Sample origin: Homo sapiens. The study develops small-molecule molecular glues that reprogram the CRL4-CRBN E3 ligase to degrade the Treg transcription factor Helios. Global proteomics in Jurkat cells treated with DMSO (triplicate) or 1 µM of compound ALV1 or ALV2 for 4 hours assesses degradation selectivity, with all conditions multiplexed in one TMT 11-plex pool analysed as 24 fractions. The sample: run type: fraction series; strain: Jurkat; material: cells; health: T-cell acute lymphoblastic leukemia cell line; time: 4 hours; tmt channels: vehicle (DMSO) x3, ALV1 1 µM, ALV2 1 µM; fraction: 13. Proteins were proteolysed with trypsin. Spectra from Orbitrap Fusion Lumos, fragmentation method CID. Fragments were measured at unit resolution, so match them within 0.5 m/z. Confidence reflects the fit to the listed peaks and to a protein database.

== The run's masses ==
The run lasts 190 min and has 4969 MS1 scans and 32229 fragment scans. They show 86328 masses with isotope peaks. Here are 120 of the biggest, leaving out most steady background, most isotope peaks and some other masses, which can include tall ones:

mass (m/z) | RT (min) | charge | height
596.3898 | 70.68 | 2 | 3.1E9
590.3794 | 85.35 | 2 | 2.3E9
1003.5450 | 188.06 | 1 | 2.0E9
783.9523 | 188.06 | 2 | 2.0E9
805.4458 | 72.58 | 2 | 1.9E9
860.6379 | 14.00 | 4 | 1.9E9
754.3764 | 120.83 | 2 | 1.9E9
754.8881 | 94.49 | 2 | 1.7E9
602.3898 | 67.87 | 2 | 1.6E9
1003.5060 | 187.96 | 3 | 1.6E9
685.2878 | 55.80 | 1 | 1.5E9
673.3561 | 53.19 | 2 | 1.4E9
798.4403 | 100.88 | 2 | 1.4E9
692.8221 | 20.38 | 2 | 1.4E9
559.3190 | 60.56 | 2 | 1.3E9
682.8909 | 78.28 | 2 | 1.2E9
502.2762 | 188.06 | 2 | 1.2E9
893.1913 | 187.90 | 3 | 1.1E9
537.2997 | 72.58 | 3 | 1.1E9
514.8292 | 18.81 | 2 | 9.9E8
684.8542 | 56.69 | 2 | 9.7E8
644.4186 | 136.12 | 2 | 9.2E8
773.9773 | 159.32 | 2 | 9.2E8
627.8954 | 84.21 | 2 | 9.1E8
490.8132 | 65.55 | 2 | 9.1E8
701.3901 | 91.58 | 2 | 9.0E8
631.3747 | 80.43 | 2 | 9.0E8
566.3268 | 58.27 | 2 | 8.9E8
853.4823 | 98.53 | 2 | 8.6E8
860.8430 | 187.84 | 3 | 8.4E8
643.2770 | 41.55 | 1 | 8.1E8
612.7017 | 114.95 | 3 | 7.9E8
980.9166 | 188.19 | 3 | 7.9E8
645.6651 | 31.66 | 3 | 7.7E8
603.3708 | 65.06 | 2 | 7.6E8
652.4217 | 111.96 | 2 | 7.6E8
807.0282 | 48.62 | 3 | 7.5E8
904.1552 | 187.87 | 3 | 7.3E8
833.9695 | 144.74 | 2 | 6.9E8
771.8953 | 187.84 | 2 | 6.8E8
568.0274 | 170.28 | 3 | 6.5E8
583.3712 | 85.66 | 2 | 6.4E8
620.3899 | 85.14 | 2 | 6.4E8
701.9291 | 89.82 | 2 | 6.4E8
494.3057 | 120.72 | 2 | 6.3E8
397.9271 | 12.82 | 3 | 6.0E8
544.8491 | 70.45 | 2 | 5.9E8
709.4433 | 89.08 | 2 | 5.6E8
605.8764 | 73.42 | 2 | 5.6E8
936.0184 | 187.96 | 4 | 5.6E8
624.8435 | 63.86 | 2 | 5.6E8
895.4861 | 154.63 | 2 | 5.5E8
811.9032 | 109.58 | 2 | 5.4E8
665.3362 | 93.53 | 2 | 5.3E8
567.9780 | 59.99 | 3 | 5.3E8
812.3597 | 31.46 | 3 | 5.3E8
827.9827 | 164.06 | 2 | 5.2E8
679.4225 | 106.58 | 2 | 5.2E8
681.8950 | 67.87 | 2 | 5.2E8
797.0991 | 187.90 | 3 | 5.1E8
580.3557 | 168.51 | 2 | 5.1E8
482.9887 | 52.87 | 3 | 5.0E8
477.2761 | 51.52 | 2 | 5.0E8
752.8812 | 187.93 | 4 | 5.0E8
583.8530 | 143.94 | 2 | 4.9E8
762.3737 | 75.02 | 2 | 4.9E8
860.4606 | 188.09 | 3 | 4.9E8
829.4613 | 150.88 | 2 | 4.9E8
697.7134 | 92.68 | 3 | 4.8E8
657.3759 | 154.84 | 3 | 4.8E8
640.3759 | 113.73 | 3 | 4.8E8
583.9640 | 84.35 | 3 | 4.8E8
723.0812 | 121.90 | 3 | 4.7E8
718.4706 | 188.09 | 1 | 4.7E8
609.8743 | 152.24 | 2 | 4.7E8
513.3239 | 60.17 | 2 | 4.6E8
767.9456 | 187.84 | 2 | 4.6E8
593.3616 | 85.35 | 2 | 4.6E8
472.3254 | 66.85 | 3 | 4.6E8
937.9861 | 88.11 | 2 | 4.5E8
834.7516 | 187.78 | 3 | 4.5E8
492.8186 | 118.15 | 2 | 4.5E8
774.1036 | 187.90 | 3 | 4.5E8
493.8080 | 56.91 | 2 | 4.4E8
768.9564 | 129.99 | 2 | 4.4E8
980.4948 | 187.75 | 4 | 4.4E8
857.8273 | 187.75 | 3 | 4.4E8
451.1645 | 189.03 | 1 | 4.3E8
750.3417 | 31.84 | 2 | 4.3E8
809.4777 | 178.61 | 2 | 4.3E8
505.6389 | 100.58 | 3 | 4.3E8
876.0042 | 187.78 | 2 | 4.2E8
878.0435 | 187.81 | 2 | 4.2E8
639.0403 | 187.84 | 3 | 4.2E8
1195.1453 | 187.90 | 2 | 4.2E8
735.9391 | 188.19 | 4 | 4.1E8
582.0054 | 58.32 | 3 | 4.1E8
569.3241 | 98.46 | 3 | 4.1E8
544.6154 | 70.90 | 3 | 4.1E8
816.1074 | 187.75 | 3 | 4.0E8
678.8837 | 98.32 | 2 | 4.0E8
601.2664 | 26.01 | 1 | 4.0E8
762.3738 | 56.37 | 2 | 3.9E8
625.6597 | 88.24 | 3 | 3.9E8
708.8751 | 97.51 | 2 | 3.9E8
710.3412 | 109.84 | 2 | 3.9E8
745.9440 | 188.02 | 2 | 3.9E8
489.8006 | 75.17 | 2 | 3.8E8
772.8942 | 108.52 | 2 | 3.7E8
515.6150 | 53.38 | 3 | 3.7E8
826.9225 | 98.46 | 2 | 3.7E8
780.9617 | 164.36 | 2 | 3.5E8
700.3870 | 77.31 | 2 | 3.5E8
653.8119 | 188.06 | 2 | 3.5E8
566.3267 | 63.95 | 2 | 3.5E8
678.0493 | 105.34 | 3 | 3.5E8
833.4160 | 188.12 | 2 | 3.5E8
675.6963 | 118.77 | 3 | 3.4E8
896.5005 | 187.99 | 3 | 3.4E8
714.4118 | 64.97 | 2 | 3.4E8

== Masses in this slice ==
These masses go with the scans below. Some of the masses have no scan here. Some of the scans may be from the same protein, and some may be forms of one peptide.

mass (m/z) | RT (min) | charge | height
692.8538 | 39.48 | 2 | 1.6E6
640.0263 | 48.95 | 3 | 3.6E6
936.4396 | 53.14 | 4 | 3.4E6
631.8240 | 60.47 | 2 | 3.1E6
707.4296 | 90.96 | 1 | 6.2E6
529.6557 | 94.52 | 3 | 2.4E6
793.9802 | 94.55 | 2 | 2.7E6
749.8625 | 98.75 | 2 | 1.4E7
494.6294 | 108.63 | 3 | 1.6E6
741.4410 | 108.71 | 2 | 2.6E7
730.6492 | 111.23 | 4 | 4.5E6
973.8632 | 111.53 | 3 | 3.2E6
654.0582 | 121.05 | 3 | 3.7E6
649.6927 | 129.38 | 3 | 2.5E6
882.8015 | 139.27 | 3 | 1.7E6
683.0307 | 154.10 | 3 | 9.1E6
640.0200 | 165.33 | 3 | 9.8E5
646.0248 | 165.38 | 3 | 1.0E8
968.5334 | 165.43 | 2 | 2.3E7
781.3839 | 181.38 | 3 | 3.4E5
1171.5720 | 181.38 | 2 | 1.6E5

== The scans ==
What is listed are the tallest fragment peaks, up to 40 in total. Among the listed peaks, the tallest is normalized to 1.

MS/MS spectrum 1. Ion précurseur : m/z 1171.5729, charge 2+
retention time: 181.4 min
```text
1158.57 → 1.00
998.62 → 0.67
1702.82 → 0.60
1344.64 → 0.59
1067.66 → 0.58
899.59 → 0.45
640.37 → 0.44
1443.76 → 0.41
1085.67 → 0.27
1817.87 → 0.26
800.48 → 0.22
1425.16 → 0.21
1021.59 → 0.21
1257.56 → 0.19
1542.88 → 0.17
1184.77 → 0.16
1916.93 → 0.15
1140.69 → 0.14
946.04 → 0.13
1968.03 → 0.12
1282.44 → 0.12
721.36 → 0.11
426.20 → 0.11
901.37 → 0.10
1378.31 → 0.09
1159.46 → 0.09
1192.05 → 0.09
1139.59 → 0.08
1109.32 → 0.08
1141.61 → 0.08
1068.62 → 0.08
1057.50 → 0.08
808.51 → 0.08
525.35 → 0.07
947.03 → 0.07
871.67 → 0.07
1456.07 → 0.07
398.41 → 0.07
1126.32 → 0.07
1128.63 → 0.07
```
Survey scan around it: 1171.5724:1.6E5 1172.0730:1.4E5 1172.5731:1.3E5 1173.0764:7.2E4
Peak labels:
1158.57 y9
998.62 b7
1702.82 y14
1344.64 y11
1067.66 b8-H2O
899.59 b6
640.37 b4
1443.76 y12
1085.67 b8
1817.87 y15
800.48 b5
1257.56 y10
1542.88 y13
1184.77 b9
1916.93 y16
1968.03 b15
426.20 b2
901.37 y7
1159.46 y9 iso1
525.35 b3
871.67 a6
398.41 a2
Suggested sequence: (tmt)-PVVDC(cam)VVSVPC(cam)FYTDAER [confident, 99%]

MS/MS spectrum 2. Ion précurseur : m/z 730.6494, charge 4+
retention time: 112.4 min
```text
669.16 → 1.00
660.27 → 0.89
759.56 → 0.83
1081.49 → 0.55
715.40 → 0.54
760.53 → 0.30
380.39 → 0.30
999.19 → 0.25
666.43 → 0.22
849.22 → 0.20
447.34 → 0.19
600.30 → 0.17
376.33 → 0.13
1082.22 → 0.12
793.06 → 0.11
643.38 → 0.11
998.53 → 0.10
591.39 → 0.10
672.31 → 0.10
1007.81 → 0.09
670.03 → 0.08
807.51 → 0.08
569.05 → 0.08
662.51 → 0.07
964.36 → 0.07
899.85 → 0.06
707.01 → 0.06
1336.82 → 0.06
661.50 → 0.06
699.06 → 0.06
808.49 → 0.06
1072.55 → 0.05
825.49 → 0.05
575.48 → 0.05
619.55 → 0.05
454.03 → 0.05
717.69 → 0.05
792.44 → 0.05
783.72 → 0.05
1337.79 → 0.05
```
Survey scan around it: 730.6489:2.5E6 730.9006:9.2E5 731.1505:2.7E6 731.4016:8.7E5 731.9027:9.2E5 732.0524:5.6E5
Peak labels:
669.16 b10++
759.56 y5
1081.49 b18++
760.53 y5 iso1
380.39 y5++
447.34 y2
376.33 y1
998.53 b17-H2O++
1007.81 b17++
569.05 b8++
662.51 y4
964.36 b16++
899.85 b15++
1336.82 b10
575.48 y3
619.55 b9++
454.03 y6++
717.69 b11++
792.44 y13++
783.72 y13-H2O++
1337.79 b10 iso1
Suggested sequence: (tmt)-QQHQSQAVTVPPPGLESFPSQAK(tmt) [confident, 99%]

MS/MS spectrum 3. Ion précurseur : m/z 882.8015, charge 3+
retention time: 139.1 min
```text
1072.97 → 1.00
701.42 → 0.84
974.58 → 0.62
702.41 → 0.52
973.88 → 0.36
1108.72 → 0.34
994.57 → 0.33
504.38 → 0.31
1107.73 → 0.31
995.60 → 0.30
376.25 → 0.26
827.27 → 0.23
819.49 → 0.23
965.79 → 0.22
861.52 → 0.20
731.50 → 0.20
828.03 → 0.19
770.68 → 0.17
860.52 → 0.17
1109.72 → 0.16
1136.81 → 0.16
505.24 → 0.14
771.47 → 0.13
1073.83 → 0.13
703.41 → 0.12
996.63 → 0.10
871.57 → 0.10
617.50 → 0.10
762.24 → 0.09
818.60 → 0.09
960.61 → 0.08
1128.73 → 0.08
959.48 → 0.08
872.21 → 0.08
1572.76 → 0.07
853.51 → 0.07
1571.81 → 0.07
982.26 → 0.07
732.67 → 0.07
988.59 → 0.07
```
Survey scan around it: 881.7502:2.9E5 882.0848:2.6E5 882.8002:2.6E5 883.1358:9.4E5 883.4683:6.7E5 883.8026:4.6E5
Peak labels:
1072.97 b8
860.52 b6
960.61 y9
1128.73 b20-H2O++
959.48 b7
Suggested sequence: (tmt)-DWSNGAVLQASSQLSR(me2)GSATTPR [unlikely, 35%]

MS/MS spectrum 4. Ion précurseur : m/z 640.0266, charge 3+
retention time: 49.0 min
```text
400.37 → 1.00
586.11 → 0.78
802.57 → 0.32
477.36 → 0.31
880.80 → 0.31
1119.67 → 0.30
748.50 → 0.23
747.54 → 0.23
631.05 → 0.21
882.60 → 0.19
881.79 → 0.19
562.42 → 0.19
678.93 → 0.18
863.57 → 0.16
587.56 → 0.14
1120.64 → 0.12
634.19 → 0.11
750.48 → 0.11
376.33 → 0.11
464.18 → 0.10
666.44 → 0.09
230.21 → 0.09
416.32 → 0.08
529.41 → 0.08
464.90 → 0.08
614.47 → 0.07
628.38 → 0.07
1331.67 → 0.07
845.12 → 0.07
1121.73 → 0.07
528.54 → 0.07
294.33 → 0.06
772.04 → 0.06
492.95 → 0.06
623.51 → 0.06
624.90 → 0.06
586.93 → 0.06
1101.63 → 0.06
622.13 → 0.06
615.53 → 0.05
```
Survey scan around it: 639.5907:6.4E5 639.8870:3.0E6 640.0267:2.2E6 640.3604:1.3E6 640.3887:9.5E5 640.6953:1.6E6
Peak labels:
400.37 b3++
586.11 b7++
1119.67 y8
747.54 y4
562.42 y2
678.93 b9++
587.56 b1
1120.64 y8 iso1
634.19 precursor-H2O+++
376.33 y1
666.44 y10++
464.90 b4++
1331.67 y10
294.33 b1++
772.04 b10++
1101.63 y8-H2O
Suggested sequence: (tmt)-K(tmt)PN(deam)EGADGQWK(tmt) [likely, 65%]; alternatively (tmt)-K(tmt)PNEGADGQ(deam)WK(tmt) [unlikely, 30%]
The site of the modification is ambiguous.

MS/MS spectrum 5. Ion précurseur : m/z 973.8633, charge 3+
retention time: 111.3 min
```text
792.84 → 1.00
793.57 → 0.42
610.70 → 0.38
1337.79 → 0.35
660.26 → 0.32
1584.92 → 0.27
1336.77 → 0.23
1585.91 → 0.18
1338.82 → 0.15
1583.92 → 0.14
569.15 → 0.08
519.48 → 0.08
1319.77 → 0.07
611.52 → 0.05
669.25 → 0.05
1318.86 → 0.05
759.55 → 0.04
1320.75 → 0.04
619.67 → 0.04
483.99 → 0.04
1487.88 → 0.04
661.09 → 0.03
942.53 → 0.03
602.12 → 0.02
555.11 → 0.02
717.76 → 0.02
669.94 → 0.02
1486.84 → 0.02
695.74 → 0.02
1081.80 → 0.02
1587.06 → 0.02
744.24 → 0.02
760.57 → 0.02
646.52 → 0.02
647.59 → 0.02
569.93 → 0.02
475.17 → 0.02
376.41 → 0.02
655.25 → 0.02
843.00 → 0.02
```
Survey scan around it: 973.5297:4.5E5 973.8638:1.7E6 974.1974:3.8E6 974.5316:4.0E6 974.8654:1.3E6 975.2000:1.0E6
The same neutral mass as scan 2, in a different charge state. Recurring here: that scan's b8++, b9++, b10, b10++, b11++, y1, y5 and y13++.
Peak labels:
792.84 y13++
1336.77 b10
1583.92 y13
569.15 b8++
519.48 b7++
1319.77 b10-NH3
669.25 b10++
1318.86 b10-H2O
759.55 y5
1320.75 b10-NH3 iso1
619.67 b9++
483.99 b6++
942.53 y16++
717.76 b11++
1486.84 y12
695.74 y11++
760.57 y5 iso1
376.41 y1
Suggested sequence: (tmt)-QQHQSQAVTVPPPGLESFPSQAK(tmt) [confident, 99%]

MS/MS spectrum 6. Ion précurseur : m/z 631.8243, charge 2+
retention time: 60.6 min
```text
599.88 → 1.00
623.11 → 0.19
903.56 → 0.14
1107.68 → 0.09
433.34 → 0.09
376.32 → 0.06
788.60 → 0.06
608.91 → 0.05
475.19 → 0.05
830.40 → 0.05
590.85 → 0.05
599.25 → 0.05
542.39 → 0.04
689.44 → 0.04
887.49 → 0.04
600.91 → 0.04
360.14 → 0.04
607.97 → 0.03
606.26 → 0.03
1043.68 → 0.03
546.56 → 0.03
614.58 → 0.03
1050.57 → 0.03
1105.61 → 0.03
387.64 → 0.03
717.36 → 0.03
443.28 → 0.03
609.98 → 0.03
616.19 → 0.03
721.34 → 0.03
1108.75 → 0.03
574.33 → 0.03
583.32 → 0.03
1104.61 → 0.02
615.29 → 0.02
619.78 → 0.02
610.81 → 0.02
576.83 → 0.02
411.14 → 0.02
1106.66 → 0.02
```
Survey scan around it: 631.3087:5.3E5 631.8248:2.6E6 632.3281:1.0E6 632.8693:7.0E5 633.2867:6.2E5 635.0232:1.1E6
Peak labels:
623.11 precursor-H2O++
903.56 b6
1107.68 b8
788.60 b5
475.19 y4
542.39 b3
689.44 b4
360.14 y3
1050.57 b7
443.28 b2
721.34 y6
1108.75 b8 iso1
574.33 y5
Suggested sequence: (tmt)-NVVFVDM(ox)GH [confident, 99%]

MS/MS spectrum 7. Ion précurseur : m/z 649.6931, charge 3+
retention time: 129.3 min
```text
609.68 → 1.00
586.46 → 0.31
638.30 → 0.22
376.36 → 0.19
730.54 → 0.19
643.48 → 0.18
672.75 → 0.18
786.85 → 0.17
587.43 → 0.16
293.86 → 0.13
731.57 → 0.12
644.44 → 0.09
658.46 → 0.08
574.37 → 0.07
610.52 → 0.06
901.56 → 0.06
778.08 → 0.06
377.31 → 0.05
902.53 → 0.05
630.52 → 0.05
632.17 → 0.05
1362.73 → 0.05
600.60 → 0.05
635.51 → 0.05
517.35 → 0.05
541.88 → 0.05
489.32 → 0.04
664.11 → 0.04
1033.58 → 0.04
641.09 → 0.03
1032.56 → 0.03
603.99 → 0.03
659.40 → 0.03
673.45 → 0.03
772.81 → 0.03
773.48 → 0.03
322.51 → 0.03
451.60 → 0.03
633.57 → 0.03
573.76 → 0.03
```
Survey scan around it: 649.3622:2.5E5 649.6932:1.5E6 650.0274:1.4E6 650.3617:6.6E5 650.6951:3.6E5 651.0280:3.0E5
Peak labels:
609.68 b9++
586.46 y3
376.36 y1
730.54 y5
643.48 y4
672.75 b11-H2O++ or b11-NH3++
786.85 b13++
293.86 y3++
644.44 y4 iso1
658.46 b4
901.56 b6
377.31 y1 iso1
630.52 a4
600.60 b9-H2O++
489.32 y2
1032.56 b7
659.40 b4 iso1
773.48 b5
322.51 y4++
573.76 b8++
Suggested sequence: (tmt)-SDLIDQMNASGPIK(tmt) [confident, 99%]

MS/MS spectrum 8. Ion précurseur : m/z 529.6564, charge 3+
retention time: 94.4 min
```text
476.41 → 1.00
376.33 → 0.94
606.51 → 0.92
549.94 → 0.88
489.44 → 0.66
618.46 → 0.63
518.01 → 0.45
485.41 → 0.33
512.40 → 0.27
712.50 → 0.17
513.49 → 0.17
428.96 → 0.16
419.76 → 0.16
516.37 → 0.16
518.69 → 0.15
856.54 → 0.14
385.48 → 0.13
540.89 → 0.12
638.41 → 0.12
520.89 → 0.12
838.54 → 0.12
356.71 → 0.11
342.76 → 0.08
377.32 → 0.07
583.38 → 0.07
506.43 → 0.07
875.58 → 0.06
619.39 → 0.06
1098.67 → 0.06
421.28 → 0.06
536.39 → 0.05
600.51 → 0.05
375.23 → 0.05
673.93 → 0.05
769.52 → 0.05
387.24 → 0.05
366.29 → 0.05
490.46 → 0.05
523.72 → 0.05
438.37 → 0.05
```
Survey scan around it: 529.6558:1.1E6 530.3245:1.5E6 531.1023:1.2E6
Peak labels:
476.41 b8-H2O++
376.33 y1
606.51 b10++
549.94 b9++
489.44 y2
618.46 y3
485.41 b8++
712.50 b5
428.96 b7++
419.76 b7-H2O++
516.37 b3
856.54 b7
385.48 b6++
540.89 b9-H2O++
838.54 b7-H2O
356.71 b5++
377.32 y1 iso1
875.58 y6
619.39 y3 iso1
1098.67 b9
536.39 y8++
769.52 b6
366.29 y4++
490.46 y2 iso1
523.72 precursor-H2O+++
438.37 y6++
Suggested sequence: (tmt)-GTQPVGSLELK(tmt) [confident, 99%]

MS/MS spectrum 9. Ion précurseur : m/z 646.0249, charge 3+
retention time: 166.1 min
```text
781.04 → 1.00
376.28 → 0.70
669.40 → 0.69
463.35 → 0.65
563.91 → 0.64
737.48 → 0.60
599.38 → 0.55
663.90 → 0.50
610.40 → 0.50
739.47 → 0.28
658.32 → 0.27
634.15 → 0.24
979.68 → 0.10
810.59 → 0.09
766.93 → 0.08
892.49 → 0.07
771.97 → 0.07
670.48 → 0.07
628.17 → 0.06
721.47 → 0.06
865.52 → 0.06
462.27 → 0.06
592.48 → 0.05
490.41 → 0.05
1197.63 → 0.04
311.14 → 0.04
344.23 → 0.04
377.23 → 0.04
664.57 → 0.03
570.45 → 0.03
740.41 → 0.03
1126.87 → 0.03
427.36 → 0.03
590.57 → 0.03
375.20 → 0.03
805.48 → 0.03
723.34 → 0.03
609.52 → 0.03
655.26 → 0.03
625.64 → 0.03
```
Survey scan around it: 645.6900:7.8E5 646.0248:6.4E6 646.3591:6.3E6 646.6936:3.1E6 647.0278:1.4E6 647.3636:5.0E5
Peak labels:
781.04 b12++
376.28 y1
669.40 b4
463.35 y2
563.91 b8++
737.48 b11++
599.38 b9++
663.90 b10++
610.40 y3
739.47 y4
634.15 y9++
979.68 b7
810.59 y5
771.97 b12-H2O++
670.48 b4 iso1
721.47 y4-H2O
865.52 b6
592.48 y3-H2O
490.41 b7++
1197.63 b9
344.23 b1
377.23 y1 iso1
570.45 b3
740.41 y4 iso1
Suggested sequence: (tmt)-NPEVPVNFAEFSK(tmt) [confident, 99%]

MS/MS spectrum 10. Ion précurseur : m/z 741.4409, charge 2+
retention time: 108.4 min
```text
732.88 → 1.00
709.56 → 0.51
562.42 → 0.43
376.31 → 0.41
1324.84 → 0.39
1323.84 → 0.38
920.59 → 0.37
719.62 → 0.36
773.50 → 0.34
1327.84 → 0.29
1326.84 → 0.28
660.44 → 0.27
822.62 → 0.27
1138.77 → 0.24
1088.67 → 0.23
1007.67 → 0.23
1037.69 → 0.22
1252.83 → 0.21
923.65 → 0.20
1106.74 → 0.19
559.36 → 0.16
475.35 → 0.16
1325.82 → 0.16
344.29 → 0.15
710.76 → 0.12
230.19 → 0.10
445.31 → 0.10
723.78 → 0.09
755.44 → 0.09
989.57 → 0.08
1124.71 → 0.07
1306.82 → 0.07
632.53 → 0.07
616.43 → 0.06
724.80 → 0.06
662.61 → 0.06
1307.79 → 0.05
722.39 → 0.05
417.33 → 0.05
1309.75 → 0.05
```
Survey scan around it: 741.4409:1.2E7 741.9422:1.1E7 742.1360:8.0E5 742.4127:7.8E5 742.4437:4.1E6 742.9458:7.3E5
Peak labels:
732.88 precursor-H2O++
709.56 y4
562.42 y3
376.31 y1
920.59 b6
773.50 b5
660.44 b4
822.62 y5
1138.77 y8
1088.67 b8-H2O
1007.67 b7
1037.69 y7
923.65 y6
1106.74 b8
559.36 b3
475.35 y2
344.29 b1
445.31 b2
755.44 b5-H2O
989.57 b7-H2O
632.53 a4
417.33 a2
Suggested sequence: (tmt)-NTNTLFSVK(tmt) [confident, 99%]

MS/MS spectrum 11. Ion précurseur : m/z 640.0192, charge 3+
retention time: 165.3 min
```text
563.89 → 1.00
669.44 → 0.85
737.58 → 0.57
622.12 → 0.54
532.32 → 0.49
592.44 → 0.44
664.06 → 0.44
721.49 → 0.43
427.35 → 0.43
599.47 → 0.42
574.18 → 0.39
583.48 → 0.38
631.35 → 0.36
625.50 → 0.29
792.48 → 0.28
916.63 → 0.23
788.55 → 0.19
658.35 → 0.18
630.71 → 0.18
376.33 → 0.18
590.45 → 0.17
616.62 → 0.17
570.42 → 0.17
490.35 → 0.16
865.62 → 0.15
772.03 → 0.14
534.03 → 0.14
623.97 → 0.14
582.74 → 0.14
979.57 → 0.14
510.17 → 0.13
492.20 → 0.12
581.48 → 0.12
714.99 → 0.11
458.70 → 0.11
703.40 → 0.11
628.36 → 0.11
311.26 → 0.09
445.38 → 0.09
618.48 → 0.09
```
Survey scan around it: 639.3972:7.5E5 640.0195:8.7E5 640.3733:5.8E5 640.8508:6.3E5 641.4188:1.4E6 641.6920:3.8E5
Against scan 9, this peptide measures about 18.02 Da lighter. The peaks in common include that scan's b6, b7, b7++, b8++, b9++, b10++, b11++ and y1. Moved by the same mass, divided by the ion's charge: that scan's b12++ to 772.03, y2 to 445.38, y3 to 592.44, y4 to 721.49, y5 to 792.48.
Peak labels:
563.89 b8++
669.44 b4
737.58 b11++
592.44 y3
664.06 b10++
721.49 y4
599.47 b9++
625.50 y9++
792.48 y5
376.33 y1
590.45 b9-H2O++
570.42 b3
490.35 b7++
865.62 b6
772.03 b12++
979.57 b7
445.38 y2
Suggested sequence: (tmt)-NPEVPVNFAEFS(-h2o)K(tmt) [probable, 90%]

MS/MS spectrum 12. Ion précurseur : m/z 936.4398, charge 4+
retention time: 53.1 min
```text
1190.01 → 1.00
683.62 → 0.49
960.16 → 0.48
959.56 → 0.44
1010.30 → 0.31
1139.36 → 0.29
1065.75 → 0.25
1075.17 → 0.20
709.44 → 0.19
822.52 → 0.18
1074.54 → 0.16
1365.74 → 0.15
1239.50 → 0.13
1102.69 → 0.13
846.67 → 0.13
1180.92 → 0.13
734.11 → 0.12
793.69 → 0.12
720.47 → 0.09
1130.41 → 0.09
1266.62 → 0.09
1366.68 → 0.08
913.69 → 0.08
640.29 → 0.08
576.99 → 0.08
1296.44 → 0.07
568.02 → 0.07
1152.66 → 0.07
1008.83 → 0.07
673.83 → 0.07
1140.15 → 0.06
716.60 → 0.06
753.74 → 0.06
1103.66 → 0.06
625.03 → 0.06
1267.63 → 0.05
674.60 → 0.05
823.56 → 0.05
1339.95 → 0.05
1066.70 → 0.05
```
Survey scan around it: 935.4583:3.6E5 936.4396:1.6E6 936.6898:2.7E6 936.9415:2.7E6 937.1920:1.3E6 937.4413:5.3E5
Peak labels:
1190.01 y19++
683.62 b10++
959.56 y15++
1010.30 y16++
1139.36 y18++
1065.75 y17-H2O++ or b7
709.44 b4
822.52 b5
1074.54 y17++
1365.74 b10
1239.50 y20++
1102.69 y8
846.67 y13++
734.11 b11++
793.69 y19+++
720.47 y4
1266.62 b9
1366.68 b10 iso1
913.69 b14++
640.29 y15+++
1296.44 y21++
1152.66 b8
673.83 y16+++
1103.66 y8 iso1
1267.63 b9 iso1
823.56 b5 iso1
1339.95 y22++
Suggested sequence: (tmt)-NYSDLDQSNVTEETPEGEEHHPVADTENK(tmt) [confident, 99%]

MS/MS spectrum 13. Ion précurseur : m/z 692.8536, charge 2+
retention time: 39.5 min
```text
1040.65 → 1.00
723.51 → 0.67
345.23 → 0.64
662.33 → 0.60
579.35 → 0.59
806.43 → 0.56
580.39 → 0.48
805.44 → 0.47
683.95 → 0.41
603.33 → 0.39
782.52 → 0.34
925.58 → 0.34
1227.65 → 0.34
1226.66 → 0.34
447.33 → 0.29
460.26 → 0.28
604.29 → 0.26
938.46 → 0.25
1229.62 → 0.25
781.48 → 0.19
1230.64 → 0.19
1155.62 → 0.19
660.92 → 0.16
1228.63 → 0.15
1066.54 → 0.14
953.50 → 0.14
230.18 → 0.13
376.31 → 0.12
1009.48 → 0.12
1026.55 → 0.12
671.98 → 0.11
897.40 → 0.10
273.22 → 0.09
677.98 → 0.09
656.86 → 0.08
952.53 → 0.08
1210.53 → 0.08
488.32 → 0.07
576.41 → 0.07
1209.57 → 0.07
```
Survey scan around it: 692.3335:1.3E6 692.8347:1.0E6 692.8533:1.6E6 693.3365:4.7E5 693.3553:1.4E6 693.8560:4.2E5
Peak labels:
1040.65 y7
723.51 y4
345.23 b1
662.33 b4
683.95 precursor-H2O++
925.58 y6
447.33 y2
460.26 b2
938.46 b6
376.31 y1
1009.48 b7
576.41 y3
Suggested sequence: (tmt)-N(deam)DSDFEAK(tmt) [confident, 99%]

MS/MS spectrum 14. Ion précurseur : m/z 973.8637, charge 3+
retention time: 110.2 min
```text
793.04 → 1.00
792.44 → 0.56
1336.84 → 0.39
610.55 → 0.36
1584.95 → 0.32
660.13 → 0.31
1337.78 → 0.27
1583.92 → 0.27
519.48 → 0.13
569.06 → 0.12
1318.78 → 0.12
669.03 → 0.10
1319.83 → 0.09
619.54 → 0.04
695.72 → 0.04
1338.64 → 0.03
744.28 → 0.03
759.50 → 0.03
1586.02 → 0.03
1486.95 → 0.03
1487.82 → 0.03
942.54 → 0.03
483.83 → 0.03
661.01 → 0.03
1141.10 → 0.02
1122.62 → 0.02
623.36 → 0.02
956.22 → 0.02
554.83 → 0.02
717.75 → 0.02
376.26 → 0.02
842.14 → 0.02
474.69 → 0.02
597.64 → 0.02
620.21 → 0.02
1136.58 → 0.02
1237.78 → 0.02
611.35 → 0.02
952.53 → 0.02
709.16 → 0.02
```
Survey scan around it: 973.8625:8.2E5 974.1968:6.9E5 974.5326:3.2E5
The same neutral mass as scan 2, in a different charge state, but 2 min earlier. Shared peaks include scan 2's b8++, b9++, b10, b10++, b11++, y1, y5 and y13++.
Peak labels:
792.44 y13++
1336.84 b10
610.55 b9-H2O++
1584.95 y13 iso1
660.13 b10-H2O++
1337.78 b10 iso1
1583.92 y13
519.48 b7++
569.06 b8++
1318.78 b10-H2O
669.03 b10++
1319.83 b10-H2O iso1
619.54 b9++
695.72 y11++
744.28 y12++
759.50 y5
1486.95 y12
1487.82 y12 iso1
483.83 b6++
1122.62 y8
623.36 b3
717.75 b11++
376.26 y1
1136.58 b8
1237.78 b9
Suggested sequence: (tmt)-QQHQSQAVTVPPPGLESFPSQAK(tmt) [confident, 99%]

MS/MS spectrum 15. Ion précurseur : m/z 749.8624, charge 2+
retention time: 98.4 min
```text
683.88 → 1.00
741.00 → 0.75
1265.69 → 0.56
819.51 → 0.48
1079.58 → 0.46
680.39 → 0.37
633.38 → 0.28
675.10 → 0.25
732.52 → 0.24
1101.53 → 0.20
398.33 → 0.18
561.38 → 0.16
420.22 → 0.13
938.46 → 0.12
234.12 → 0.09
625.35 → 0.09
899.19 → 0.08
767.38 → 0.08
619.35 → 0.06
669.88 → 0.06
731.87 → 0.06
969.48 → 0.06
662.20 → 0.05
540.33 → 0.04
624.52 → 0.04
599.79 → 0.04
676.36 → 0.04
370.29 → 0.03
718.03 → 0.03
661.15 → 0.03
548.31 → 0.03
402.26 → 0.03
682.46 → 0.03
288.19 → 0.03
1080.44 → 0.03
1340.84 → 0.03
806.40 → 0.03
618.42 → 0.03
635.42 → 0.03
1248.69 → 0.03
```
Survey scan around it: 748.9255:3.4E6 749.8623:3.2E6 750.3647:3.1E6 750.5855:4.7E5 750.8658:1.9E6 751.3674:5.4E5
Peak labels:
741.00 precursor-H2O++
1265.69 b9
819.51 b6
1079.58 b8
680.39 y5
732.52 b5
1101.53 y9
398.33 b2
561.38 b3
420.22 y3
938.46 y8
234.12 y2
767.38 y6
370.29 a2
402.26 y3-H2O
1080.44 b8 iso1
618.42 b4
1248.69 b9-NH3
Suggested sequence: (tmt)-PAYGNSPYWTN [confident, 99%]

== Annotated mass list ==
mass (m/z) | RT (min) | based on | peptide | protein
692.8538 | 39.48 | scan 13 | (tmt)-N(deam)DSDFEAK(tmt) | UBAP2
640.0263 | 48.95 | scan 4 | (tmt)-K(tmt)PN(deam)EGADGQWK(tmt) (site uncertain) | SERBP1
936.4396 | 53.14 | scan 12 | (tmt)-NYSDLDQSNVTEETPEGEEHHPVADTENK(tmt) | SERBP1
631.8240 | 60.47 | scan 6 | (tmt)-NVVFVDM(ox)GH | HSPA4
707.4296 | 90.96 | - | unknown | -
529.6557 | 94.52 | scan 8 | (tmt)-GTQPVGSLELK(tmt) | TTF2
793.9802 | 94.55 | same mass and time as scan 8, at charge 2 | (tmt)-GTQPVGSLELK(tmt) | TTF2
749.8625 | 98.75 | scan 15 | (tmt)-PAYGNSPYWTN | UBAP2
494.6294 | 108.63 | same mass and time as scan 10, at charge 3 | (tmt)-NTNTLFSVK(tmt) | SATB1
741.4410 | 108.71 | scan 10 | (tmt)-NTNTLFSVK(tmt) | SATB1
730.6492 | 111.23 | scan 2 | (tmt)-QQHQSQAVTVPPPGLESFPSQAK(tmt) | UBAP2
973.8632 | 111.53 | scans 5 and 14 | (tmt)-QQHQSQAVTVPPPGLESFPSQAK(tmt) | UBAP2
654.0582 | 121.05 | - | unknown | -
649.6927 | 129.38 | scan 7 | (tmt)-SDLIDQMNASGPIK(tmt) | HELLS
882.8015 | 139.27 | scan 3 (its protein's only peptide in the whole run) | (tmt)-DWSNGAVLQASSQLSR(me2)GSATTPR (only a guess) | GATAD2A, if the peptide is right (rests on one peptide)
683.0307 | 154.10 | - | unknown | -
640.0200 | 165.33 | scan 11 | (tmt)-NPEVPVNFAEFS(-h2o)K(tmt) | HMGB3
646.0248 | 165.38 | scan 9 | (tmt)-NPEVPVNFAEFSK(tmt) | HMGB3
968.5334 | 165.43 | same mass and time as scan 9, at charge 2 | (tmt)-NPEVPVNFAEFSK(tmt) | HMGB3
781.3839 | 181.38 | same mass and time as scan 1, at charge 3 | (tmt)-PVVDC(cam)VVSVPC(cam)FYTDAER | HSPA4
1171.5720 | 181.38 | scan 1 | (tmt)-PVVDC(cam)VVSVPC(cam)FYTDAER | HSPA4

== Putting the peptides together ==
- Scans 1 and 6: 2 peptides of Heat shock 70 kDa protein 4 (HSPA4, P34932). These scans cover residues 136-153 and 197-205 of its 840 residues.
- Scans 2, 5, 13, 14 and 15: 3 peptides of Ubiquitin-associated protein 2 (UBAP2, Q5T6F2). These scans cover residues 49-56, 442-464 and 1109-1119 of its 1119 residues.
- Scans 4 and 12: 2 peptides of SERPINE1 mRNA-binding protein 1 (SERBP1, Q8NC51). These scans cover residues 245-273 and 310-320 of its 408 residues.